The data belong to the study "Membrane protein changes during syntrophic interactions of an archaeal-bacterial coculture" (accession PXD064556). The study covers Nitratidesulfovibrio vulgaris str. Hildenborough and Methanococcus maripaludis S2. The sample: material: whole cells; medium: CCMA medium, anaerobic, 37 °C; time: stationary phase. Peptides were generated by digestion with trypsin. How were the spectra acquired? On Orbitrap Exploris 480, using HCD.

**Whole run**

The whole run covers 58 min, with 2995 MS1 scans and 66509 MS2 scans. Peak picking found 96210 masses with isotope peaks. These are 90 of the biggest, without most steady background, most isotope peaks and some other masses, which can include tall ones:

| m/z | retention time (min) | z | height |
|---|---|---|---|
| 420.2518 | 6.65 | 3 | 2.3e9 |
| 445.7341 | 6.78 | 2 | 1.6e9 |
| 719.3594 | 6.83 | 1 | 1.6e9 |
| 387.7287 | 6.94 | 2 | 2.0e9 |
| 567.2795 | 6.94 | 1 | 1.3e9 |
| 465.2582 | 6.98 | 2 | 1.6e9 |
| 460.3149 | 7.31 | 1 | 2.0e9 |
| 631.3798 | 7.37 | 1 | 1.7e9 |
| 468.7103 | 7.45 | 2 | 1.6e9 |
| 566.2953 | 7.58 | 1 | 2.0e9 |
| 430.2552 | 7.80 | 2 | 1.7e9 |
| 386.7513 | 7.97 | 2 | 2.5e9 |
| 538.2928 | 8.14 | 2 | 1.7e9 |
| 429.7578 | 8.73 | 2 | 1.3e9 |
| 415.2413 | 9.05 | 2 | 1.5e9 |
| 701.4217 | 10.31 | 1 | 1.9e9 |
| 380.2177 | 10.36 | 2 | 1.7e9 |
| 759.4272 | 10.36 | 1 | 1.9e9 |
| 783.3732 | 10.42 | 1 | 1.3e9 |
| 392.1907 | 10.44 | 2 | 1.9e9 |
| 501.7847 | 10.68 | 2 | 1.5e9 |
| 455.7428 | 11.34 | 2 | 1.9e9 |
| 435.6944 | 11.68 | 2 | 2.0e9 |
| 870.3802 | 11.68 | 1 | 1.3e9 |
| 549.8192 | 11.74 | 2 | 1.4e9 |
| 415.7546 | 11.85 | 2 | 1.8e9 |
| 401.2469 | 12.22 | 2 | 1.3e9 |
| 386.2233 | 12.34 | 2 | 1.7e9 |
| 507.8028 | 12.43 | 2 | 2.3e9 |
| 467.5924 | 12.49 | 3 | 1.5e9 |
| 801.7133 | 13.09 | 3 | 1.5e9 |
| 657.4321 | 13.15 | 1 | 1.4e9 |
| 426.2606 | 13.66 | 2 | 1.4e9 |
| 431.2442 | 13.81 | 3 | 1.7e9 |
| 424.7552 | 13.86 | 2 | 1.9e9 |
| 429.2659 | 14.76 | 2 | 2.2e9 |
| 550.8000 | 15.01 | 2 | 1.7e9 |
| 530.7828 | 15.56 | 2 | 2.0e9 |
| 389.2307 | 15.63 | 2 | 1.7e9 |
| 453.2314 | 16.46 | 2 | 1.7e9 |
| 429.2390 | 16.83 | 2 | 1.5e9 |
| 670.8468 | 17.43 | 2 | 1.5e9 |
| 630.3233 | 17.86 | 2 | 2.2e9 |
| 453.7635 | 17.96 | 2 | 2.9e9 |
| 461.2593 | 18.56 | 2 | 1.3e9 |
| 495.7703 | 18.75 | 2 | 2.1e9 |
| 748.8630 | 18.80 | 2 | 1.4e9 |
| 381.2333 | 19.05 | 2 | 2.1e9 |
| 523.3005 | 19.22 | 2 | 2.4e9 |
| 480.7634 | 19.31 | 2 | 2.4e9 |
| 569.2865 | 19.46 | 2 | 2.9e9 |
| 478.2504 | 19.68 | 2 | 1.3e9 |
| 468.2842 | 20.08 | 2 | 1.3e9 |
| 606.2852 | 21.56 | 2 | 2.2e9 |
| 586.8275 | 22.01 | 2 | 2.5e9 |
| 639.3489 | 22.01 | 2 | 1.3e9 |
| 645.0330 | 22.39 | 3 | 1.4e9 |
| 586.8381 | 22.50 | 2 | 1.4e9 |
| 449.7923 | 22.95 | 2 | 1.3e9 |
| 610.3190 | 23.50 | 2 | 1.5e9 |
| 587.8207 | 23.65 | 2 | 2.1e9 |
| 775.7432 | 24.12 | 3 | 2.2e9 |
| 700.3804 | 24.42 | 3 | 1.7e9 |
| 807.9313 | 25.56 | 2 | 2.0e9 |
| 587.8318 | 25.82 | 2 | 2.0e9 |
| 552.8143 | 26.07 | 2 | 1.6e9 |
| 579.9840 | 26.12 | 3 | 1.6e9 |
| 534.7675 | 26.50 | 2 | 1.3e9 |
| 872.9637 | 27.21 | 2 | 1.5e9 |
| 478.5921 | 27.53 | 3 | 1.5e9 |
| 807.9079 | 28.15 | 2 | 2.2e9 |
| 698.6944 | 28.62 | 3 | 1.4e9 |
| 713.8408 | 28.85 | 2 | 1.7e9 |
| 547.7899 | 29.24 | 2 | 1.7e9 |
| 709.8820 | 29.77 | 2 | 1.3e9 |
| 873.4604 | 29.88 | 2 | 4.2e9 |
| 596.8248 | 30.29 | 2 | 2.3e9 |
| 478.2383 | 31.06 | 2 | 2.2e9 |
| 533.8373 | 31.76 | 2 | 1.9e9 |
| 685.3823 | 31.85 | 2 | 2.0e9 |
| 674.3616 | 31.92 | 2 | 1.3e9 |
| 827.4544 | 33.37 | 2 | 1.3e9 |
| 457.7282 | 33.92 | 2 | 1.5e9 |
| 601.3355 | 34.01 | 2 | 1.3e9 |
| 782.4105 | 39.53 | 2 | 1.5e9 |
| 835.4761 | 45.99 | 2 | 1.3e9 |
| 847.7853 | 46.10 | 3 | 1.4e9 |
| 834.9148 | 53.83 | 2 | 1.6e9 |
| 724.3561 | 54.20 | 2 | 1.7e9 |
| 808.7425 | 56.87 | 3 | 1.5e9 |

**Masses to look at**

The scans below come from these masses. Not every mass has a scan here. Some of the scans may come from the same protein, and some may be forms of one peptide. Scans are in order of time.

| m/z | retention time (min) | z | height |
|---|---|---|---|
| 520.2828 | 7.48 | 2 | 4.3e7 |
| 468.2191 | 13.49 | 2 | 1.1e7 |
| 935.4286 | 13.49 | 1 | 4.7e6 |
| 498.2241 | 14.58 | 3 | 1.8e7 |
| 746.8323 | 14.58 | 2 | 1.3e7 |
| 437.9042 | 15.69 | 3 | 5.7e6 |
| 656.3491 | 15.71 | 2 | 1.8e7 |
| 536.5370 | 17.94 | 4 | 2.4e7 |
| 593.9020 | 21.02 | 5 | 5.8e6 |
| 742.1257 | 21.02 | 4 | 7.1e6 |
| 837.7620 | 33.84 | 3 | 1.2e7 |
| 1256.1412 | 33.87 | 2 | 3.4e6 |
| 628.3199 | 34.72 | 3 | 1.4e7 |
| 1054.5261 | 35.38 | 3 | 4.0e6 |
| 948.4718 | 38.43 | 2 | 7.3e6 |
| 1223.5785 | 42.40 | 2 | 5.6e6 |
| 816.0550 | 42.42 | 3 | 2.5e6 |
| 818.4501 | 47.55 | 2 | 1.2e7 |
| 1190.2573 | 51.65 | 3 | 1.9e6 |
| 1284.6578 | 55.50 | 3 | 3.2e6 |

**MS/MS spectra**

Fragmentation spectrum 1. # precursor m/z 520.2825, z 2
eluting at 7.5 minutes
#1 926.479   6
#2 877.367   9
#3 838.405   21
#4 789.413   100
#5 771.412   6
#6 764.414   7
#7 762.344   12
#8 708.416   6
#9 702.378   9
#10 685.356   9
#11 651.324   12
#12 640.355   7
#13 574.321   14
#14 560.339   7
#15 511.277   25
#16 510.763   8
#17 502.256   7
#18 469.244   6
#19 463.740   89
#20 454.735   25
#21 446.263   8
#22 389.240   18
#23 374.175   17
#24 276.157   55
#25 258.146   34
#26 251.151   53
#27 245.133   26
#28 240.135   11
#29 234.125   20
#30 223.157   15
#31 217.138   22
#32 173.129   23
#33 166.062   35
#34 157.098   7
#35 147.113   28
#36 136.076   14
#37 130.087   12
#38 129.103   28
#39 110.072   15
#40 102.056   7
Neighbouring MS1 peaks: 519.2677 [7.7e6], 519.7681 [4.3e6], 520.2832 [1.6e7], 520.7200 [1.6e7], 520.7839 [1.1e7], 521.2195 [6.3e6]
Likeliest peptide: IHSQGAGLEK
Match confidence: 0.99
Alternative assignments: none
Peak assignments:
#1 926.479   6 <y9+>
#2 877.367   9 <?>
#3 838.405   21 <?>
#4 789.413   100 <y8+>
#5 771.412   6 <?>
#6 764.414   7 <b8+>
#7 762.344   12 <?>
#8 708.416   6 <?>
#9 702.378   9 <y7+>
#10 685.356   9 <y7-NH3+>
#11 651.324   12 <b7+>
#12 640.355   7 <?>
#13 574.321   14 <y6+>
#14 560.339   7 <?>
#15 511.277   25 <prec-H2O++>
#16 510.763   8 <?>
#17 502.256   7 <?>
#18 469.244   6 <?>
#19 463.740   89 <y9++>
#20 454.735   25 <y9-H2O++>
#21 446.263   8 <y4+>
#22 389.240   18 <y3+>
#23 374.175   17 <?>
#24 276.157   55 <y2+>
#25 258.146   34 <y2-H2O+>
#26 251.151   53 <b2+>
#27 245.133   26 <?>
#28 240.135   11 <?>
#29 234.125   20 <?>
#30 223.157   15 <a2+>
#31 217.138   22 <?>
#32 173.129   23 <?>
#33 166.062   35 <?>
#34 157.098   7 <?>
#35 147.113   28 <y1+>
#36 136.076   14 <?>
#37 130.087   12 <y1-NH3+>
#38 129.103   28 <y1-H2O+>
#39 110.072   15 <Imm-H>
#40 102.056   7 <Imm-E>

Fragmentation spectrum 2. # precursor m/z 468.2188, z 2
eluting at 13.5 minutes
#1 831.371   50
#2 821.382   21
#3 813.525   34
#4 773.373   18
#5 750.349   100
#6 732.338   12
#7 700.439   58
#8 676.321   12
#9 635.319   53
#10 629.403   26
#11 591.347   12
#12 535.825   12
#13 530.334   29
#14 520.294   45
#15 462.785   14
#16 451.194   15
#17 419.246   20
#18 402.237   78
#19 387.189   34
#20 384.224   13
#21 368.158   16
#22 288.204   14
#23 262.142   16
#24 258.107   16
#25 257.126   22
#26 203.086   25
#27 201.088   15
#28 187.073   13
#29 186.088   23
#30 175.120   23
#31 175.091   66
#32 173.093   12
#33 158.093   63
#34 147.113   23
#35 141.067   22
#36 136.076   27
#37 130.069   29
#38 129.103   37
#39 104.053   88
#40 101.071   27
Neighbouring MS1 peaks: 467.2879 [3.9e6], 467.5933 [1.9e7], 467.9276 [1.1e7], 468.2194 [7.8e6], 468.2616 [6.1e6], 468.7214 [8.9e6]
Likeliest peptide: NADDTMLR
Match confidence: 0.99
Alternative assignments: none
Peak assignments:
#1 831.371   50 <?>
#2 821.382   21 <y7+>
#3 813.525   34 <?>
#4 773.373   18 <?>
#5 750.349   100 <y6+>
#6 732.338   12 <y6-H2O+>
#7 700.439   58 <?>
#8 676.321   12 <?>
#9 635.319   53 <y5+>
#10 629.403   26 <?>
#11 591.347   12 <?>
#12 535.825   12 <?>
#13 530.334   29 <?>
#14 520.294   45 <y4+>
#15 462.785   14 <?>
#16 451.194   15 <?>
#17 419.246   20 <y3+>
#18 402.237   78 <?>
#19 387.189   34 <?>
#20 384.224   13 <?>
#21 368.158   16 <?>
#22 288.204   14 <y2+>
#23 262.142   16 <?>
#24 258.107   16 <?>
#25 257.126   22 <?>
#26 203.086   25 <?>
#27 201.088   15 <?>
#28 187.073   13 <?>
#29 186.088   23 <b2+>
#30 175.120   23 <y1+>
#31 175.091   66 <?>
#32 173.093   12 <?>
#33 158.093   63 <a2+>
#34 147.113   23 <?>
#35 141.067   22 <?>
#36 136.076   27 <?>
#37 130.069   29 <?>
#38 129.103   37 <?>
#39 104.053   88 <Imm-M>
#40 101.071   27 <?>
Probably co-isolated: MAEGAQLAVKPSAK, 3+, precursor 467.59. Ions: 147.113 [y1+] | 203.086 [b2+] | 402.237 [y4+] | 530.334 [y5+] | 629.403 [y6+] | 700.439 [y7+] | 813.525 [y8+]

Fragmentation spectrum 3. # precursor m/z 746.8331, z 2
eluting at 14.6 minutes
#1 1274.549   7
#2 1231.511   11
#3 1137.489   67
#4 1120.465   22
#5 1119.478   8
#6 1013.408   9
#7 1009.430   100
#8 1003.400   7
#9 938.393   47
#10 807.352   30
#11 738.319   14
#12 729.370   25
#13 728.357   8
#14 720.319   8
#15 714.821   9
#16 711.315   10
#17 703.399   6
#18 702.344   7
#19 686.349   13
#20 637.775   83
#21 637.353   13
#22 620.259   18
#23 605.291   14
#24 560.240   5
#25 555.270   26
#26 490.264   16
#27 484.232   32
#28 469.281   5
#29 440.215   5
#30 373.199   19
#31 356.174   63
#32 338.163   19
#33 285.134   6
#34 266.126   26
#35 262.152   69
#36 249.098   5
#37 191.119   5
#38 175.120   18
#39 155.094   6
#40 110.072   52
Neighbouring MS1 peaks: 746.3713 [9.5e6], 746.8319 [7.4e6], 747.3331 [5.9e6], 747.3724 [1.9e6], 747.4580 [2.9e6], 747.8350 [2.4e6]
Likeliest peptide: AFHQAMSDDIDSR
Match confidence: 0.99
Alternative assignments: none
Peak assignments:
#1 1274.549   7 <y11+>
#2 1231.511   11 <b11+>
#3 1137.489   67 <y10+>
#4 1120.465   22 <y10-NH3+>
#5 1119.478   8 <y10-H2O+>
#6 1013.408   9 <?>
#7 1009.430   100 <y9+>
#8 1003.400   7 <b9+>
#9 938.393   47 <y8+>
#10 807.352   30 <y7+>
#11 738.319   14 <prec-NH3++>
#12 729.370   25 <?>
#13 728.357   8 <?>
#14 720.319   8 <y6+>
#15 714.821   9 <?>
#16 711.315   10 <y12++>
#17 703.399   6 <?>
#18 702.344   7 <?>
#19 686.349   13 <?>
#20 637.775   83 <y11++>
#21 637.353   13 <?>
#22 620.259   18 <?>
#23 605.291   14 <y5+>
#24 560.240   5 <y10-H2O++>
#25 555.270   26 <b5+>
#26 490.264   16 <y4+>
#27 484.232   32 <b4+>
#28 469.281   5 <?>
#29 440.215   5 <?>
#30 373.199   19 <?>
#31 356.174   63 <b3+>
#32 338.163   19 <b3-H2O+>
#33 285.134   6 <int. FH>
#34 266.126   26 <int. HQ>
#35 262.152   69 <y2+>
#36 249.098   5 <?>
#37 191.119   5 <a2+>
#38 175.120   18 <y1+>
#39 155.094   6 <?>
#40 110.072   52 <Imm-H>

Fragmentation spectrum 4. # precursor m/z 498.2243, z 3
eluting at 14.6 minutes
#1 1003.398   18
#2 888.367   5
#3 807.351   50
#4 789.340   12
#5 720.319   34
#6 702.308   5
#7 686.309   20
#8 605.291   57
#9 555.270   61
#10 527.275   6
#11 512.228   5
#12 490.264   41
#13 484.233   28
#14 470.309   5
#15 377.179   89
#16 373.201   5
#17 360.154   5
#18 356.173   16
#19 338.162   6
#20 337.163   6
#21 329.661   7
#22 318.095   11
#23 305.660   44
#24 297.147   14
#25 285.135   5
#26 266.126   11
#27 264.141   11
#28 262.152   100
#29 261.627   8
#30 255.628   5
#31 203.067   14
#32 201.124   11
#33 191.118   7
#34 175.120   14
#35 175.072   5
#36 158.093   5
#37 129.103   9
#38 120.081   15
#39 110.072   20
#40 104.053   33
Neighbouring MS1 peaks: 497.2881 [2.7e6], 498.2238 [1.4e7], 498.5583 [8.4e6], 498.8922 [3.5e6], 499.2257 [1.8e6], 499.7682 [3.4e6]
The same neutral mass as scan 3, in a different charge state and at about the same time. Recurring here: that scan's b5+, b9+, y1+, y2+, y4+, y5+, y6+ and y7+.
Likeliest peptide: AFHQAMSDDIDSR
Match confidence: 0.99
Alternative assignments: none
Peak assignments:
#1 1003.398   18 <b9+>
#2 888.367   5 <b8+>
#3 807.351   50 <y7+>
#4 789.340   12 <y7-H2O+>
#5 720.319   34 <y6+>
#6 702.308   5 <y6-H2O+>
#7 686.309   20 <b6+>
#8 605.291   57 <y5+>
#9 555.270   61 <b5+>
#10 527.275   6 <a5+>
#11 512.228   5 <?>
#12 490.264   41 <y4+>
#13 484.233   28 <b4+>
#14 470.309   5 <?>
#15 377.179   89 <y3+>
#16 373.201   5 <?>
#17 360.154   5 <y3-NH3+>
#18 356.173   16 <b3+>
#19 338.162   6 <b3-H2O+>
#20 337.163   6 <int. HQA>
#21 329.661   7 <?>
#22 318.095   11 <int. SDD>
#23 305.660   44 <?>
#24 297.147   14 <?>
#25 285.135   5 <int. FH>
#26 266.126   11 <int. HQ>
#27 264.141   11 <?>
#28 262.152   100 <y2+>
#29 261.627   8 <?>
#30 255.628   5 <?>
#31 203.067   14 <int. SD>
#32 201.124   11 <?>
#33 191.118   7 <a2+>
#34 175.120   14 <y1+>
#35 175.072   5 <int. SD-CO>
#36 158.093   5 <y1-NH3+>
#37 129.103   9 <?>
#38 120.081   15 <Imm-F>
#39 110.072   20 <Imm-H>
#40 104.053   33 <Imm-M>

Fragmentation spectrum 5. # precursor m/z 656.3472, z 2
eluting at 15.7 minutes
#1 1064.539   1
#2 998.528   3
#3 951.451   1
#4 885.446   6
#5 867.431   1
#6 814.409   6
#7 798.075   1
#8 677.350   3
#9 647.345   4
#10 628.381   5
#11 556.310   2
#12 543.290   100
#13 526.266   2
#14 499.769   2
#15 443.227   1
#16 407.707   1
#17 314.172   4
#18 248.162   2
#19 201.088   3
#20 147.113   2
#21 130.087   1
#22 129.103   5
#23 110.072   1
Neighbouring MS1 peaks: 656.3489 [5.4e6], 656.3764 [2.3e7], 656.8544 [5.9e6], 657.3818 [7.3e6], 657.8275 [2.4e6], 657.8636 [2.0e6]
Likeliest peptide: EALLAHSDNLTK
Match confidence: 0.90
Alternative assignments: none
Peak assignments:
#1 1064.539   1 <b10+>
#2 998.528   3 <y9+>
#3 951.451   1 <b9+>
#4 885.446   6 <y8+>
#5 867.431   1 <y8-H2O+>
#6 814.409   6 <y7+>
#7 798.075   1 <?>
#8 677.350   3 <y6+>
#9 647.345   4 <prec-H2O++>
#10 628.381   5 <?>
#11 556.310   2 <y10++>
#12 543.290   100 <?>
#13 526.266   2 <?>
#14 499.769   2 <y9++>
#15 443.227   1 <y8++>
#16 407.707   1 <y7++>
#17 314.172   4 <b3+>
#18 248.162   2 <y2+>
#19 201.088   3 <b2+>
#20 147.113   2 <y1+>
#21 130.087   1 <y1-NH3+>
#22 129.103   5 <y1-H2O+>
#23 110.072   1 <Imm-H>

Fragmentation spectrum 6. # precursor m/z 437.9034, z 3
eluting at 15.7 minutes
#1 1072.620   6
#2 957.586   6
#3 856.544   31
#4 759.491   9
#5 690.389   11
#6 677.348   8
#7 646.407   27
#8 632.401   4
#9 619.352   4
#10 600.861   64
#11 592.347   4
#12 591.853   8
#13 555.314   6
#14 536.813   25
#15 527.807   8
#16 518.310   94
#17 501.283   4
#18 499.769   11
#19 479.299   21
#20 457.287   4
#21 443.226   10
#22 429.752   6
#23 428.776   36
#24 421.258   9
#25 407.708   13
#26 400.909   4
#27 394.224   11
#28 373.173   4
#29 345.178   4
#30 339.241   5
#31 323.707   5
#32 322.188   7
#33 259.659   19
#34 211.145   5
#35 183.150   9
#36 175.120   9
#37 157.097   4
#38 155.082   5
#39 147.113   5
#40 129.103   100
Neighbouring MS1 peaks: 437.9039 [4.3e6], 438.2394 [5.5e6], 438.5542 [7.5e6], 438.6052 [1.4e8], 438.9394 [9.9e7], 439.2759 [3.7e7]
Same neutral mass as scan 5, in a different charge state and at about the same time. The peaks in common include that scan's y1+, y6+, y7++, y8++ and y9++.
Likeliest peptide: EALLAHSDNLTK
Match confidence: 0.90
Alternative assignments: none
Peak assignments:
#1 1072.620   6 <?>
#2 957.586   6 <?>
#3 856.544   31 <?>
#4 759.491   9 <?>
#5 690.389   11 <?>
#6 677.348   8 <y6+>
#7 646.407   27 <?>
#8 632.401   4 <?>
#9 619.352   4 <?>
#10 600.861   64 <?>
#11 592.347   4 <?>
#12 591.853   8 <?>
#13 555.314   6 <?>
#14 536.813   25 <?>
#15 527.807   8 <?>
#16 518.310   94 <?>
#17 501.283   4 <?>
#18 499.769   11 <y9++>
#19 479.299   21 <?>
#20 457.287   4 <?>
#21 443.226   10 <y8++>
#22 429.752   6 <?>
#23 428.776   36 <?>
#24 421.258   9 <?>
#25 407.708   13 <y7++>
#26 400.909   4 <?>
#27 394.224   11 <?>
#28 373.173   4 <?>
#29 345.178   4 <?>
#30 339.241   5 <?>
#31 323.707   5 <?>
#32 322.188   7 <?>
#33 259.659   19 <?>
#34 211.145   5 <?>
#35 183.150   9 <?>
#36 175.120   9 <?>
#37 157.097   4 <?>
#38 155.082   5 <?>
#39 147.113   5 <y1+>
#40 129.103   100 <y1-H2O+>
Probably co-isolated: IKDTPIKPVFR, 3+, precursor 438.61. Ions: 175.120 [y1+] | 322.188 [y2+] | 421.258 [y3+] | 518.310 [y4+] | 555.314 [b5+] | 646.407 [y5+] | 759.491 [y6+] | 856.544 [y7+] | 957.586 [y8+] | 1072.620 [y9+]

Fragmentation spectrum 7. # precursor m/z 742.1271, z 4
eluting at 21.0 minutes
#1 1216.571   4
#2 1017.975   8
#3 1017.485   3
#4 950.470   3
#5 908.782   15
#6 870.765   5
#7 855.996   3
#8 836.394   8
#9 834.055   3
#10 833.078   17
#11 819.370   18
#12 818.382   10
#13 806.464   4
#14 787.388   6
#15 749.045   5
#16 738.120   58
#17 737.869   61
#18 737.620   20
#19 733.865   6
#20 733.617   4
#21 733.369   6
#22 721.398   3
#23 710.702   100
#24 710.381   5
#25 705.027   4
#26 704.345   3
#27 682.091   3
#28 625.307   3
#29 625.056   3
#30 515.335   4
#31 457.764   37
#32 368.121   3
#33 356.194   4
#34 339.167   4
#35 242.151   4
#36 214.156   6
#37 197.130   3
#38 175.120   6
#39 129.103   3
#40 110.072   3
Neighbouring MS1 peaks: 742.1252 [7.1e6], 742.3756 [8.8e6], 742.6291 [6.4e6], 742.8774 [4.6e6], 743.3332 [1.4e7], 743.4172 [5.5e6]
Likeliest peptide: QLNIHDDPGRNNANTLYDQRDQLVR
Match confidence: 0.90
Alternative assignments: none
Peak assignments:
#1 1216.571   4 <?>
#2 1017.975   8 <b18-NH3++>
#3 1017.485   3 <b18-H2O++>
#4 950.470   3 <?>
#5 908.782   15 <y23+++>
#6 870.765   5 <y22+++>
#7 855.996   3 <?>
#8 836.394   8 <b7+>
#9 834.055   3 <?>
#10 833.078   17 <y21+++>
#11 819.370   18 <b7-NH3+>
#12 818.382   10 <b7-H2O+>
#13 806.464   4 <?>
#14 787.388   6 <y20+++>
#15 749.045   5 <y19+++>
#16 738.120   58 <prec-NH3++++ 13C>
#17 737.869   61 <prec-NH3++++>
#18 737.620   20 <prec-H2O++++>
#19 733.865   6 <?>
#20 733.617   4 <?>
#21 733.369   6 <?>
#22 721.398   3 <?>
#23 710.702   100 <y18+++>
#24 710.381   5 <?>
#25 705.027   4 <?>
#26 704.345   3 <b6-NH3+>
#27 682.091   3 <?>
#28 625.307   3 <?>
#29 625.056   3 <?>
#30 515.335   4 <y4+>
#31 457.764   37 <y7++>
#32 368.121   3 <int. HDD>
#33 356.194   4 <b3+>
#34 339.167   4 <b3-NH3+>
#35 242.151   4 <b2+>
#36 214.156   6 <a2+>
#37 197.130   3 <?>
#38 175.120   6 <y1+>
#39 129.103   3 <?>
#40 110.072   3 <Imm-H>

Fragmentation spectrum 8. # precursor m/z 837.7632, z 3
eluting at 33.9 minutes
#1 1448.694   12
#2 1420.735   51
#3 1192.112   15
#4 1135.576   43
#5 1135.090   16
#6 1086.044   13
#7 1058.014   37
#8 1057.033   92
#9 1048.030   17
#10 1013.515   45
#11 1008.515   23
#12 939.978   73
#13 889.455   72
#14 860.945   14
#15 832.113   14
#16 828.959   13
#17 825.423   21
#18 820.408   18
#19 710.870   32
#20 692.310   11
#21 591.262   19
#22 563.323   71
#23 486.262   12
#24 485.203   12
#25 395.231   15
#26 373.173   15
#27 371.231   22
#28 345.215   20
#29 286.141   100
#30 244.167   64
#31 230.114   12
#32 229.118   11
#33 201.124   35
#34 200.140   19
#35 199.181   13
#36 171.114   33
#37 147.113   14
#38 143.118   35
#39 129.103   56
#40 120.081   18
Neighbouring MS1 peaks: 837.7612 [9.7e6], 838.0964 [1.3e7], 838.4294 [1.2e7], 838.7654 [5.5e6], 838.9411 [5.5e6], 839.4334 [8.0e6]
Likeliest peptide: GLDISFTGATQPMSAGDRFTITPK
Match confidence: 0.99
Alternative assignments: none
Peak assignments:
#1 1448.694   12 <?>
#2 1420.735   51 <y13+>
#3 1192.112   15 <?>
#4 1135.576   43 <?>
#5 1135.090   16 <?>
#6 1086.044   13 <?>
#7 1058.014   37 <?>
#8 1057.033   92 <y20++>
#9 1048.030   17 <y20-H2O++>
#10 1013.515   45 <y19++>
#11 1008.515   23 <?>
#12 939.978   73 <y18++>
#13 889.455   72 <y17++>
#14 860.945   14 <y16++>
#15 832.113   14 <?>
#16 828.959   13 <?>
#17 825.423   21 <y15++>
#18 820.408   18 <?>
#19 710.870   32 <y13++>
#20 692.310   11 <?>
#21 591.262   19 <?>
#22 563.323   71 <?>
#23 486.262   12 <b5+>
#24 485.203   12 <?>
#25 395.231   15 <?>
#26 373.173   15 <?>
#27 371.231   22 <?>
#28 345.215   20 <y3+>
#29 286.141   100 <b3+>
#30 244.167   64 <y2+>
#31 230.114   12 <int. TQ>
#32 229.118   11 <int. LD>
#33 201.124   35 <int. IS>
#34 200.140   19 <?>
#35 199.181   13 <?>
#36 171.114   33 <b2+>
#37 147.113   14 <y1+>
#38 143.118   35 <a2+>
#39 129.103   56 <y1-H2O+>
#40 120.081   18 <Imm-F>

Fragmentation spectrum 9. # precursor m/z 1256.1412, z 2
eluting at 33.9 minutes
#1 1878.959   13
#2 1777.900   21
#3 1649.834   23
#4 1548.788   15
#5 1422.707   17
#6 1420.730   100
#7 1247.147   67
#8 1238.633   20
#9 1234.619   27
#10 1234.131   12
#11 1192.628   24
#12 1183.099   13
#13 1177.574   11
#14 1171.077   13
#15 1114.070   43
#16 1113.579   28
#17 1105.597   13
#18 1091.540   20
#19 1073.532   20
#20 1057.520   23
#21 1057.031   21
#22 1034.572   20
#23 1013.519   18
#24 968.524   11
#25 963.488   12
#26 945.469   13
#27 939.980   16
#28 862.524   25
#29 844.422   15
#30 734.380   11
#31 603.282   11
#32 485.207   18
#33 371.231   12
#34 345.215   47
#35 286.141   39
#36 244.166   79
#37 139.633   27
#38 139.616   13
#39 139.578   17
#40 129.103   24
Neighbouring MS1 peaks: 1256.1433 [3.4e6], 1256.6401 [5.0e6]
Same neutral mass as scan 8, in a different charge state and at about the same time. Recurring here: scan 8's b3+, y2+, y3+, y13+, y18++, y19++ and y20++.
Likeliest peptide: GLDISFTGATQPMSAGDRFTITPK
Match confidence: 0.99
Alternative assignments: none
Peak assignments:
#1 1878.959   13 <y18+>
#2 1777.900   21 <y17+>
#3 1649.834   23 <y15+>
#4 1548.788   15 <y14+>
#5 1422.707   17 <?>
#6 1420.730   100 <y13+>
#7 1247.147   67 <prec-H2O++>
#8 1238.633   20 <?>
#9 1234.619   27 <?>
#10 1234.131   12 <?>
#11 1192.628   24 <y11+>
#12 1183.099   13 <b23++>
#13 1177.574   11 <?>
#14 1171.077   13 <y22++>
#15 1114.070   43 <?>
#16 1113.579   28 <y21++>
#17 1105.597   13 <y10+>
#18 1091.540   20 <b11+>
#19 1073.532   20 <b11-H2O+>
#20 1057.520   23 <?>
#21 1057.031   21 <y20++>
#22 1034.572   20 <y9+>
#23 1013.519   18 <y19++>
#24 968.524   11 <?>
#25 963.488   12 <b10+>
#26 945.469   13 <b10-H2O+>
#27 939.980   16 <y18++>
#28 862.524   25 <y7+>
#29 844.422   15 <b9-H2O+>
#30 734.380   11 <b7+>
#31 603.282   11 <?>
#32 485.207   18 <?>
#33 371.231   12 <?>
#34 345.215   47 <y3+>
#35 286.141   39 <b3+>
#36 244.166   79 <y2+>
#37 139.633   27 <?>
#38 139.616   13 <?>
#39 139.578   17 <?>
#40 129.103   24 <y1-H2O+>

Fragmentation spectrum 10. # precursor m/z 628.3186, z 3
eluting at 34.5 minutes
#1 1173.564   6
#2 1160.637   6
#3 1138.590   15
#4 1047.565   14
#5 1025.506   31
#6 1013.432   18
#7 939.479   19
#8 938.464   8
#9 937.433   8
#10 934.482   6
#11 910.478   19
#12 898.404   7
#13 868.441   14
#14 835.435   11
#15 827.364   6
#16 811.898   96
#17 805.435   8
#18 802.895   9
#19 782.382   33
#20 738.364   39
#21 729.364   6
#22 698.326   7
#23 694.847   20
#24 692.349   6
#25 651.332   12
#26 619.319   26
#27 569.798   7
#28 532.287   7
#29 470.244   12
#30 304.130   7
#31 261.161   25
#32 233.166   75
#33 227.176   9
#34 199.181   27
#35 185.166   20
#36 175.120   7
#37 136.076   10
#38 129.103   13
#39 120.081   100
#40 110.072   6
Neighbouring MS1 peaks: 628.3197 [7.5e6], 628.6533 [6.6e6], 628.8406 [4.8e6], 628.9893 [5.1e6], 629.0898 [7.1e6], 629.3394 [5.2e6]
Likeliest peptide: FLFSSYLDKYSTQQR
Match confidence: 0.99
Alternative assignments: none
Peak assignments:
#1 1173.564   6 <?>
#2 1160.637   6 <?>
#3 1138.590   15 <y9+>
#4 1047.565   14 <?>
#5 1025.506   31 <y8+>
#6 1013.432   18 <?>
#7 939.479   19 <?>
#8 938.464   8 <?>
#9 937.433   8 <?>
#10 934.482   6 <?>
#11 910.478   19 <y7+>
#12 898.404   7 <?>
#13 868.441   14 <y14++>
#14 835.435   11 <?>
#15 827.364   6 <?>
#16 811.898   96 <y13++>
#17 805.435   8 <?>
#18 802.895   9 <y13-H2O++>
#19 782.382   33 <y6+>
#20 738.364   39 <y12++>
#21 729.364   6 <y12-H2O++>
#22 698.326   7 <?>
#23 694.847   20 <y11++>
#24 692.349   6 <?>
#25 651.332   12 <y10++>
#26 619.319   26 <y5+>
#27 569.798   7 <y9++>
#28 532.287   7 <y4+>
#29 470.244   12 <?>
#30 304.130   7 <?>
#31 261.161   25 <b2+>
#32 233.166   75 <a2+>
#33 227.176   9 <?>
#34 199.181   27 <?>
#35 185.166   20 <?>
#36 175.120   7 <y1+>
#37 136.076   10 <Imm-Y>
#38 129.103   13 <?>
#39 120.081   100 <Imm-F>
#40 110.072   6 <?>
Probably co-isolated: LIIANQHQILELIDAENADNHK, 4+, precursor 628.84. Ions: 227.176 [b2+] | 698.326 [y6+] | 827.364 [y7+] | 898.404 [y8+] | 1013.432 [y9+]

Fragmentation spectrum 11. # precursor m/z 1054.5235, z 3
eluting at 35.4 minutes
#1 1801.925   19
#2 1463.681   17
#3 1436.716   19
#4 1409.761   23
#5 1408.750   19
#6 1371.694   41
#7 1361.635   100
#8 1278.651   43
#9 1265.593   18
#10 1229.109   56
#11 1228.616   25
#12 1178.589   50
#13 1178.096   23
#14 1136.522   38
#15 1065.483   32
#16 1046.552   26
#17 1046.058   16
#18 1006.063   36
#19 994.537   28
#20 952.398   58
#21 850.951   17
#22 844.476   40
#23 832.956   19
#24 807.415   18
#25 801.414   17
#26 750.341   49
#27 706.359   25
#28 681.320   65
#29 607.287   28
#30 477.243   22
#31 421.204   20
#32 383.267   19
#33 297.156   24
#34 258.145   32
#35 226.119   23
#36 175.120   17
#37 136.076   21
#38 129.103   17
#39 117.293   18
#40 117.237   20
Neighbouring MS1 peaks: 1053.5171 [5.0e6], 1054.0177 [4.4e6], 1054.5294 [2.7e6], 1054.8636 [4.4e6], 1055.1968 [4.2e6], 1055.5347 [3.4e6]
Likeliest peptide: SGLYWVTPTRDPLNVTPQALSDGTDNTSR
Match confidence: 0.90
Alternative assignments: none
Peak assignments:
#1 1801.925   19 <?>
#2 1463.681   17 <?>
#3 1436.716   19 <?>
#4 1409.761   23 <?>
#5 1408.750   19 <?>
#6 1371.694   41 <?>
#7 1361.635   100 <y13+>
#8 1278.651   43 <?>
#9 1265.593   18 <?>
#10 1229.109   56 <y23++ 13C>
#11 1228.616   25 <y23++>
#12 1178.589   50 <?>
#13 1178.096   23 <?>
#14 1136.522   38 <y11+>
#15 1065.483   32 <y10+>
#16 1046.552   26 <?>
#17 1046.058   16 <?>
#18 1006.063   36 <?>
#19 994.537   28 <?>
#20 952.398   58 <y9+>
#21 850.951   17 <?>
#22 844.476   40 <?>
#23 832.956   19 <?>
#24 807.415   18 <?>
#25 801.414   17 <?>
#26 750.341   49 <y7+>
#27 706.359   25 <b6+>
#28 681.320   65 <y13++>
#29 607.287   28 <b5+>
#30 477.243   22 <y4+>
#31 421.204   20 <?>
#32 383.267   19 <?>
#33 297.156   24 <int. PQA>
#34 258.145   32 <b3+>
#35 226.119   23 <int. PQ>
#36 175.120   17 <y1+>
#37 136.076   21 <Imm-Y>
#38 129.103   17 <?>
#39 117.293   18 <?>
#40 117.237   20 <?>

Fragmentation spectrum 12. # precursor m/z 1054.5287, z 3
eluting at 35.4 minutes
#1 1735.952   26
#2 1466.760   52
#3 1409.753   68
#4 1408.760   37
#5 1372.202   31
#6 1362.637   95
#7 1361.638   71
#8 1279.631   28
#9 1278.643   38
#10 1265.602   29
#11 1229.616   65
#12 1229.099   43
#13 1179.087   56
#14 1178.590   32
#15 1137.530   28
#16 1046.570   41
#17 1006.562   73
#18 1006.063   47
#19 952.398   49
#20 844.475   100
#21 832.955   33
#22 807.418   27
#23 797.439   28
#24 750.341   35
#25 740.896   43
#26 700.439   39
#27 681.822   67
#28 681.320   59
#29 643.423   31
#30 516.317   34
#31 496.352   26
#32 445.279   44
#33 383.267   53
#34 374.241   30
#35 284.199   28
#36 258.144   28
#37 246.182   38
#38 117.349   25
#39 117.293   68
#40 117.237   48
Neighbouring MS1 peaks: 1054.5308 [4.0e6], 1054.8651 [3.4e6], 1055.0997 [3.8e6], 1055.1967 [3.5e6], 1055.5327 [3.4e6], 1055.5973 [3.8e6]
Same precursor as scan 11 and at about the same time. Shared peaks include that scan's b3+, y7+, y9+, y13+ and y13++.
Likeliest peptide: SGLYWVTPTRDPLNVTPQALSDGTDNTSR
Match confidence: 0.60
Alternative assignments: none
Peak assignments:
#1 1735.952   26 <?>
#2 1466.760   52 <?>
#3 1409.753   68 <?>
#4 1408.760   37 <?>
#5 1372.202   31 <?>
#6 1362.637   95 <y13+ 13C>
#7 1361.638   71 <y13+>
#8 1279.631   28 <?>
#9 1278.643   38 <?>
#10 1265.602   29 <?>
#11 1229.616   65 <?>
#12 1229.099   43 <?>
#13 1179.087   56 <?>
#14 1178.590   32 <?>
#15 1137.530   28 <?>
#16 1046.570   41 <?>
#17 1006.562   73 <?>
#18 1006.063   47 <?>
#19 952.398   49 <y9+>
#20 844.475   100 <?>
#21 832.955   33 <?>
#22 807.418   27 <b7+>
#23 797.439   28 <?>
#24 750.341   35 <y7+>
#25 740.896   43 <?>
#26 700.439   39 <?>
#27 681.822   67 <y13++ 13C>
#28 681.320   59 <y13++>
#29 643.423   31 <?>
#30 516.317   34 <?>
#31 496.352   26 <?>
#32 445.279   44 <?>
#33 383.267   53 <?>
#34 374.241   30 <?>
#35 284.199   28 <?>
#36 258.144   28 <b3+>
#37 246.182   38 <?>
#38 117.349   25 <?>
#39 117.293   68 <?>
#40 117.237   48 <?>
Probably co-isolated: LGLVIFPPRDDADALAAQVK, 2+, precursor 1055.10. Ions: 246.182 [y2+] | 284.199 [b3+] | 374.241 [y3+] | 383.267 [b4+] | 445.279 [y4+] | 496.352 [b5+] | 516.317 [y5+] | 643.423 [b6+] | 700.439 [y7+] | 1409.753 [b13+] | 1466.760 [y14+] | 1735.952 [b17+]

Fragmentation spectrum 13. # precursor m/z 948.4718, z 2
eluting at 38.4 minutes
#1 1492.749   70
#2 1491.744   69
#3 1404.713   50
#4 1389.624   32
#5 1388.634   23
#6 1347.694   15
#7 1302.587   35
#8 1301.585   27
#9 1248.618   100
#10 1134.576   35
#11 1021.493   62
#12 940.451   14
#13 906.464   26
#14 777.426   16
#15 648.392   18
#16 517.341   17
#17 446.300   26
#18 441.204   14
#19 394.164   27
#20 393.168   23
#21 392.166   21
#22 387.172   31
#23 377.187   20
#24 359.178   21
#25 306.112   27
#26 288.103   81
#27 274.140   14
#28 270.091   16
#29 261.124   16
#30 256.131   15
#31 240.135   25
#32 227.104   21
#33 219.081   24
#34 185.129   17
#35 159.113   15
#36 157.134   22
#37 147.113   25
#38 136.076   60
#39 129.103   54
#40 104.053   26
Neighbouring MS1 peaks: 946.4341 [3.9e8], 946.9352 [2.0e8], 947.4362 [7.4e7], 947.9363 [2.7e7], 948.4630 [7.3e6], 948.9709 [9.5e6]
Likeliest peptide: MSSVSGVNLDEEMASLVK
Match confidence: 0.90
Alternative assignments: none
Peak assignments:
#1 1492.749   70 <y14+ 13C>
#2 1491.744   69 <y14+>
#3 1404.713   50 <y13+>
#4 1389.624   32 <?>
#5 1388.634   23 <?>
#6 1347.694   15 <y12+>
#7 1302.587   35 <?>
#8 1301.585   27 <?>
#9 1248.618   100 <y11+>
#10 1134.576   35 <y10+>
#11 1021.493   62 <y9+>
#12 940.451   14 <?>
#13 906.464   26 <y8+>
#14 777.426   16 <y7+>
#15 648.392   18 <?>
#16 517.341   17 <y5+>
#17 446.300   26 <y4+>
#18 441.204   14 <?>
#19 394.164   27 <?>
#20 393.168   23 <?>
#21 392.166   21 <?>
#22 387.172   31 <b4-H2O+>
#23 377.187   20 <?>
#24 359.178   21 <?>
#25 306.112   27 <b3+>
#26 288.103   81 <b3-H2O+>
#27 274.140   14 <int. SSV>
#28 270.091   16 <?>
#29 261.124   16 <?>
#30 256.131   15 <int. SSV-H2O>
#31 240.135   25 <?>
#32 227.104   21 <?>
#33 219.081   24 <b2+>
#34 185.129   17 <?>
#35 159.113   15 <?>
#36 157.134   22 <?>
#37 147.113   25 <y1+>
#38 136.076   60 <?>
#39 129.103   54 <y1-H2O+>
#40 104.053   26 <Imm-M>

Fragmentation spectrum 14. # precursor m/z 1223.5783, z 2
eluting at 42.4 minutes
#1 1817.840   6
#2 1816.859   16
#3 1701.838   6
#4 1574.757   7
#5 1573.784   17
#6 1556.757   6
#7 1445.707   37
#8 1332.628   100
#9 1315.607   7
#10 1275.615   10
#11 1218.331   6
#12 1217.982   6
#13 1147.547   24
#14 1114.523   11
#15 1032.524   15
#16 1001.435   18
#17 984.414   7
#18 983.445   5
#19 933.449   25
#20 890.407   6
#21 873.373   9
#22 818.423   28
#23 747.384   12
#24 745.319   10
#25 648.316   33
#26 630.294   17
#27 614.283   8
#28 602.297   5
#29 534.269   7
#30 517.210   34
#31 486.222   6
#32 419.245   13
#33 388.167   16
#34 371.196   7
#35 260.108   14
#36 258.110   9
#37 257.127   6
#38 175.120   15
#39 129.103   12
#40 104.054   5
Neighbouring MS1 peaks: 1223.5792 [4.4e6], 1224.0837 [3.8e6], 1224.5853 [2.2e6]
Likeliest peptide: MQQEIDQQIGQDVDAVNDMLR
Match confidence: 0.99
Alternative assignments: none
Peak assignments:
#1 1817.840   6 <?>
#2 1816.859   16 <y16+>
#3 1701.838   6 <y15+>
#4 1574.757   7 <?>
#5 1573.784   17 <y14+>
#6 1556.757   6 <y14-NH3+>
#7 1445.707   37 <y13+>
#8 1332.628   100 <y12+>
#9 1315.607   7 <y12-NH3+>
#10 1275.615   10 <y11+>
#11 1218.331   6 <?>
#12 1217.982   6 <?>
#13 1147.547   24 <y10+>
#14 1114.523   11 <b9+>
#15 1032.524   15 <y9+>
#16 1001.435   18 <b8+>
#17 984.414   7 <b8-NH3+>
#18 983.445   5 <?>
#19 933.449   25 <y8+>
#20 890.407   6 <?>
#21 873.373   9 <b7+>
#22 818.423   28 <y7+>
#23 747.384   12 <y6+>
#24 745.319   10 <b6+>
#25 648.316   33 <y5+>
#26 630.294   17 <b5+>
#27 614.283   8 <?>
#28 602.297   5 <a5+>
#29 534.269   7 <y4+>
#30 517.210   34 <b4+>
#31 486.222   6 <int. QEID>
#32 419.245   13 <y3+>
#33 388.167   16 <b3+>
#34 371.196   7 <int. QEI>
#35 260.108   14 <b2+>
#36 258.110   9 <int. QE>
#37 257.127   6 <int. QQ>
#38 175.120   15 <y1+>
#39 129.103   12 <?>
#40 104.054   5 <Imm-M>

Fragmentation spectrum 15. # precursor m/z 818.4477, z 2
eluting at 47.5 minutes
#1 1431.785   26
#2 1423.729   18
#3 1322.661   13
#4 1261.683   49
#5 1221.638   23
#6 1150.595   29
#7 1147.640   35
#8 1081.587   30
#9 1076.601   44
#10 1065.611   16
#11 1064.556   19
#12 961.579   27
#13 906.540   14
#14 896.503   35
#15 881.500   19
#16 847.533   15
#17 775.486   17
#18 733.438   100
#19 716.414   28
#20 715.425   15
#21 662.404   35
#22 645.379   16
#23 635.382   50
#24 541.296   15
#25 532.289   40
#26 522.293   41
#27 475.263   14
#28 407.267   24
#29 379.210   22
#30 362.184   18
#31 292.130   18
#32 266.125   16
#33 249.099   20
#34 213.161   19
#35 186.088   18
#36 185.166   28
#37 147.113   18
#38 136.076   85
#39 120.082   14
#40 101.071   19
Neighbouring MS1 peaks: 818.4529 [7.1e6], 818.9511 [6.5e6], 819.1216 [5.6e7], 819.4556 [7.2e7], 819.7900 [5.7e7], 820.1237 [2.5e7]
Likeliest peptide: LVTTADEMFQVLLR
Match confidence: 0.90
Alternative assignments: none
Peak assignments:
#1 1431.785   26 <?>
#2 1423.729   18 <y12+>
#3 1322.661   13 <?>
#4 1261.683   49 <?>
#5 1221.638   23 <y10+>
#6 1150.595   29 <y9+>
#7 1147.640   35 <?>
#8 1081.587   30 <?>
#9 1076.601   44 <?>
#10 1065.611   16 <?>
#11 1064.556   19 <?>
#12 961.579   27 <?>
#13 906.540   14 <?>
#14 896.503   35 <?>
#15 881.500   19 <?>
#16 847.533   15 <?>
#17 775.486   17 <y6+>
#18 733.438   100 <?>
#19 716.414   28 <?>
#20 715.425   15 <?>
#21 662.404   35 <?>
#22 645.379   16 <?>
#23 635.382   50 <?>
#24 541.296   15 <?>
#25 532.289   40 <?>
#26 522.293   41 <?>
#27 475.263   14 <?>
#28 407.267   24 <?>
#29 379.210   22 <?>
#30 362.184   18 <?>
#31 292.130   18 <?>
#32 266.125   16 <?>
#33 249.099   20 <?>
#34 213.161   19 <b2+>
#35 186.088   18 <?>
#36 185.166   28 <a2+>
#37 147.113   18 <?>
#38 136.076   85 <?>
#39 120.082   14 <Imm-F>
#40 101.071   19 <Imm-Q>
Probably co-isolated: QHLLGLAYQGLNADNLVIDFIK, 3+, precursor 819.12. Ions: 147.113 [y1+] | 266.125 [b2+] | 379.210 [b3+] | 407.267 [y3+] | 522.293 [y4+] | 635.382 [y5+] | 662.404 [b6+] | 733.438 [b7+] | 847.533 [y7+] | 896.503 [b8+] | 961.579 [y8+] | 1076.601 [y9+] | 1081.587 [b10+] | 1147.640 [y10+] | 1261.683 [y11+] | 1431.785 [y13+]

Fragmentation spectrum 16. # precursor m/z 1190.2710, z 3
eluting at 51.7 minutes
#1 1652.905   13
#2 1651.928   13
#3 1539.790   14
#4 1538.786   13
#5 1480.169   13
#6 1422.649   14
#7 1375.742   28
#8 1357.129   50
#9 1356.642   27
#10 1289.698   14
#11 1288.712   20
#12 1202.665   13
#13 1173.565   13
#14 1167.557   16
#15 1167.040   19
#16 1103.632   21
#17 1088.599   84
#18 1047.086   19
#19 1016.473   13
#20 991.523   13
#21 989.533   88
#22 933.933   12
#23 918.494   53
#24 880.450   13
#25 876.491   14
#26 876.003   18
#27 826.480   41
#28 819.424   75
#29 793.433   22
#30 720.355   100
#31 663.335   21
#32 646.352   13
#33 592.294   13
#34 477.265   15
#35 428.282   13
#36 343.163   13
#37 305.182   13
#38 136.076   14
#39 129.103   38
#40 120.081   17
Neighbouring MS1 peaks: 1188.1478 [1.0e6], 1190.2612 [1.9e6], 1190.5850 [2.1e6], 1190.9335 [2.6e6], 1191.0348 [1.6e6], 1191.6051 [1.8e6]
Likeliest peptide: KVTVSMFSSNSGNQSLSEFYSSIVAVVGADTASAK
Match confidence: 0.90
Alternative assignments: none
Peak assignments:
#1 1652.905   13 <?>
#2 1651.928   13 <?>
#3 1539.790   14 <y16+ 13C>
#4 1538.786   13 <y16+>
#5 1480.169   13 <?>
#6 1422.649   14 <?>
#7 1375.742   28 <y15+>
#8 1357.129   50 <?>
#9 1356.642   27 <?>
#10 1289.698   14 <?>
#11 1288.712   20 <y14+>
#12 1202.665   13 <?>
#13 1173.565   13 <?>
#14 1167.557   16 <?>
#15 1167.040   19 <?>
#16 1103.632   21 <?>
#17 1088.599   84 <y12+>
#18 1047.086   19 <?>
#19 1016.473   13 <?>
#20 991.523   13 <?>
#21 989.533   88 <y11+>
#22 933.933   12 <b18-NH3++>
#23 918.494   53 <y10+>
#24 880.450   13 <b8+>
#25 876.491   14 <?>
#26 876.003   18 <?>
#27 826.480   41 <?>
#28 819.424   75 <y9+>
#29 793.433   22 <b7+>
#30 720.355   100 <y8+>
#31 663.335   21 <y7+>
#32 646.352   13 <b6+>
#33 592.294   13 <y6+>
#34 477.265   15 <y5+>
#35 428.282   13 <b4+>
#36 343.163   13 <int. VGAD>
#37 305.182   13 <y3+>
#38 136.076   14 <Imm-Y>
#39 129.103   38 <y1-H2O+>
#40 120.081   17 <Imm-F>

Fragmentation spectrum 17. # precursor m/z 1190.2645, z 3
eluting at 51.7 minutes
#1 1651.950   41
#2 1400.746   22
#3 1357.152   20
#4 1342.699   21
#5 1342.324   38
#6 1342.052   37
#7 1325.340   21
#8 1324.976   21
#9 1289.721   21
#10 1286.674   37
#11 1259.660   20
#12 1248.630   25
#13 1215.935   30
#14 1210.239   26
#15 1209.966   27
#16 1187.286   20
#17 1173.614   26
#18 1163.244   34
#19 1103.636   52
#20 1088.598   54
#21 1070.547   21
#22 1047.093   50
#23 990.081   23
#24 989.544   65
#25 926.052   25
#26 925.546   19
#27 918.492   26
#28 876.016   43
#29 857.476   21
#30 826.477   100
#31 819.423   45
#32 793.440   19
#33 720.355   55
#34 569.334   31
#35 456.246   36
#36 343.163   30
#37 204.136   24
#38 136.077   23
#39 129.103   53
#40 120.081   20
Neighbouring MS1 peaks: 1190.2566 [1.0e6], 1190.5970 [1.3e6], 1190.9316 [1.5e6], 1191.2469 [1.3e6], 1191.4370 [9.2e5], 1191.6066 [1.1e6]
Same precursor as scan 16 and at about the same time. The peaks in common include scan 16's y8+, y9+, y10+ and y12+.
Likeliest peptide: KVTVSMFSSNSGNQSLSEFYSSIVAVVGADTASAK
Match confidence: 0.60
Alternative assignments: none
Peak assignments:
#1 1651.950   41 <?>
#2 1400.746   22 <?>
#3 1357.152   20 <?>
#4 1342.699   21 <?>
#5 1342.324   38 <?>
#6 1342.052   37 <?>
#7 1325.340   21 <?>
#8 1324.976   21 <?>
#9 1289.721   21 <?>
#10 1286.674   37 <?>
#11 1259.660   20 <?>
#12 1248.630   25 <?>
#13 1215.935   30 <?>
#14 1210.239   26 <?>
#15 1209.966   27 <?>
#16 1187.286   20 <?>
#17 1173.614   26 <?>
#18 1163.244   34 <?>
#19 1103.636   52 <?>
#20 1088.598   54 <y12+>
#21 1070.547   21 <?>
#22 1047.093   50 <?>
#23 990.081   23 <?>
#24 989.544   65 <?>
#25 926.052   25 <?>
#26 925.546   19 <?>
#27 918.492   26 <y10+>
#28 876.016   43 <?>
#29 857.476   21 <?>
#30 826.477   100 <?>
#31 819.423   45 <y9+>
#32 793.440   19 <?>
#33 720.355   55 <y8+>
#34 569.334   31 <?>
#35 456.246   36 <?>
#36 343.163   30 <int. VGAD>
#37 204.136   24 <?>
#38 136.077   23 <Imm-Y>
#39 129.103   53 <y1-H2O+>
#40 120.081   20 <Imm-F>

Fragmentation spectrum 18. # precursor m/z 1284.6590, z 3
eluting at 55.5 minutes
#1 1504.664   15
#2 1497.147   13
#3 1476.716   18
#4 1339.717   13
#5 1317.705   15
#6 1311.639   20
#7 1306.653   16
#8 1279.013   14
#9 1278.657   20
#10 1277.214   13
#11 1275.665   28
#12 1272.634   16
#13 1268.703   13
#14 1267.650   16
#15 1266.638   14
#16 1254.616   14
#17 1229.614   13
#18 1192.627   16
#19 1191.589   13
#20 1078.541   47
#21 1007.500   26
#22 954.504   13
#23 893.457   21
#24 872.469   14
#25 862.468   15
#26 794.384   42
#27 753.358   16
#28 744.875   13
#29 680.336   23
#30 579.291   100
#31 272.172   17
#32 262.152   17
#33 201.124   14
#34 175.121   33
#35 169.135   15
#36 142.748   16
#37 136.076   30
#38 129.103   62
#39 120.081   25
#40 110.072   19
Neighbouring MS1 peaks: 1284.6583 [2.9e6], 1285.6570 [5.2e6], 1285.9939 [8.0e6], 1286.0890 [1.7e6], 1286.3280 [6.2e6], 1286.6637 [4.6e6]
Likeliest peptide: SISSLFNLGWNALNGAQSAIQTTGNNIANVNTPGYSR picked at isotope +1
Match confidence: 0.60
Alternative assignments: SISSLFNLGWNALN[Deamidated]GAQSAIQTTGNNIANVNTPGYSR, 0.20
The extra dalton could be deamidation or an isotope peak.
Peak assignments for the first candidate:
#1 1504.664   15 <?>
#2 1497.147   13 <?>
#3 1476.716   18 <y14+>
#4 1339.717   13 <?>
#5 1317.705   15 <?>
#6 1311.639   20 <?>
#7 1306.653   16 <?>
#8 1279.013   14 <?>
#9 1278.657   20 <prec-NH3+++>
#10 1277.214   13 <?>
#11 1275.665   28 <?>
#12 1272.634   16 <b12-H2O+>
#13 1268.703   13 <?>
#14 1267.650   16 <?>
#15 1266.638   14 <?>
#16 1254.616   14 <?>
#17 1229.614   13 <?>
#18 1192.627   16 <?>
#19 1191.589   13 <y11+>
#20 1078.541   47 <y10+>
#21 1007.500   26 <y9+>
#22 954.504   13 <?>
#23 893.457   21 <y8+>
#24 872.469   14 <?>
#25 862.468   15 <b8+>
#26 794.384   42 <y7+>
#27 753.358   16 <?>
#28 744.875   13 <?>
#29 680.336   23 <y6+>
#30 579.291   100 <y5+>
#31 272.172   17 <?>
#32 262.152   17 <y2+>
#33 201.124   14 <b2+>
#34 175.121   33 <y1+>
#35 169.135   15 <?>
#36 142.748   16 <?>
#37 136.076   30 <Imm-Y>
#38 129.103   62 <?>
#39 120.081   25 <Imm-F>
#40 110.072   19 <?>

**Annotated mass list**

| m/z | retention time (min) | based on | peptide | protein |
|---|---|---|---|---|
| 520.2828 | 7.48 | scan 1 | IHSQGAGLEK | Flagellar hook-associated protein 1 (Q72EQ0) |
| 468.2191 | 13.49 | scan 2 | NADDTMLR | Flagellar hook-associated protein 1 (Q72EQ0) |
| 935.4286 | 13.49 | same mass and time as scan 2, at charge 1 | NADDTMLR | Flagellar hook-associated protein 1 (Q72EQ0) |
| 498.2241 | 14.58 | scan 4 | AFHQAMSDDIDSR | Flagellar hook-associated protein 1 (Q72EQ0) |
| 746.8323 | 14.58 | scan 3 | AFHQAMSDDIDSR | Flagellar hook-associated protein 1 (Q72EQ0) |
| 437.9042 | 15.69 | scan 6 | EALLAHSDNLTK | Flagellar hook-associated protein 1 (Q72EQ0) |
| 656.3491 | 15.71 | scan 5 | EALLAHSDNLTK | Flagellar hook-associated protein 1 (Q72EQ0) |
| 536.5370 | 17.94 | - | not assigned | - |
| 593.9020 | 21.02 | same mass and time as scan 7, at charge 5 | QLNIHDDPGRNNANTLYDQRDQLVR | Flagellar hook-associated protein 1 (Q72EQ0) |
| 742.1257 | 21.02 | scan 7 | QLNIHDDPGRNNANTLYDQRDQLVR | Flagellar hook-associated protein 1 (Q72EQ0) |
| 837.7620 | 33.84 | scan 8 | GLDISFTGATQPMSAGDRFTITPK | Flagellar hook-associated protein 1 (Q72EQ0) |
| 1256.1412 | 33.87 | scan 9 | GLDISFTGATQPMSAGDRFTITPK | Flagellar hook-associated protein 1 (Q72EQ0) |
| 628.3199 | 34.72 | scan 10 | FLFSSYLDKYSTQQR | Flagellar hook-associated protein 1 (Q72EQ0) |
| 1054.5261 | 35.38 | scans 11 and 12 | SGLYWVTPTRDPLNVTPQALSDGTDNTSR | Flagellar hook-associated protein 1 (Q72EQ0) |
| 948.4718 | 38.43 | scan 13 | MSSVSGVNLDEEMASLVK | Flagellar hook-associated protein 1 (Q72EQ0) |
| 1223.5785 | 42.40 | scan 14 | MQQEIDQQIGQDVDAVNDMLR | Flagellar hook-associated protein 1 (Q72EQ0) |
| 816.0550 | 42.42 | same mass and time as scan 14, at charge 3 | MQQEIDQQIGQDVDAVNDMLR | Flagellar hook-associated protein 1 (Q72EQ0) |
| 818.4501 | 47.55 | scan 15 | LVTTADEMFQVLLR | Flagellar hook-associated protein 1 (Q72EQ0) |
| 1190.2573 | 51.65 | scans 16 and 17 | KVTVSMFSSNSGNQSLSEFYSSIVAVVGADTASAK | Flagellar hook-associated protein 1 (Q72EQ0) |
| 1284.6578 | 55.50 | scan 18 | SISSLFNLGWNALNGAQSAIQTTGNNIANVNTPGYSR picked at isotope +1 (uncertain) | Flagellar hook-associated protein 1 (Q72EQ0), if the peptide is right |

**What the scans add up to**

- Scans 1, 2, 3, 4, 5, 6, 7, 8, 9, 10, 11, 13, 14, 15 and 16: 12 peptides of Flagellar hook-associated protein 1 (DVU_0519, Q72EQ0, Nitratidesulfovibrio vulgaris). These scans cover residues 72-86, 134-145, 149-177, 185-209, 326-378, 416-425, 603-637, 641-671 and 682-695 of its 698 residues. Scans 12, 17 and 18 may belong here too.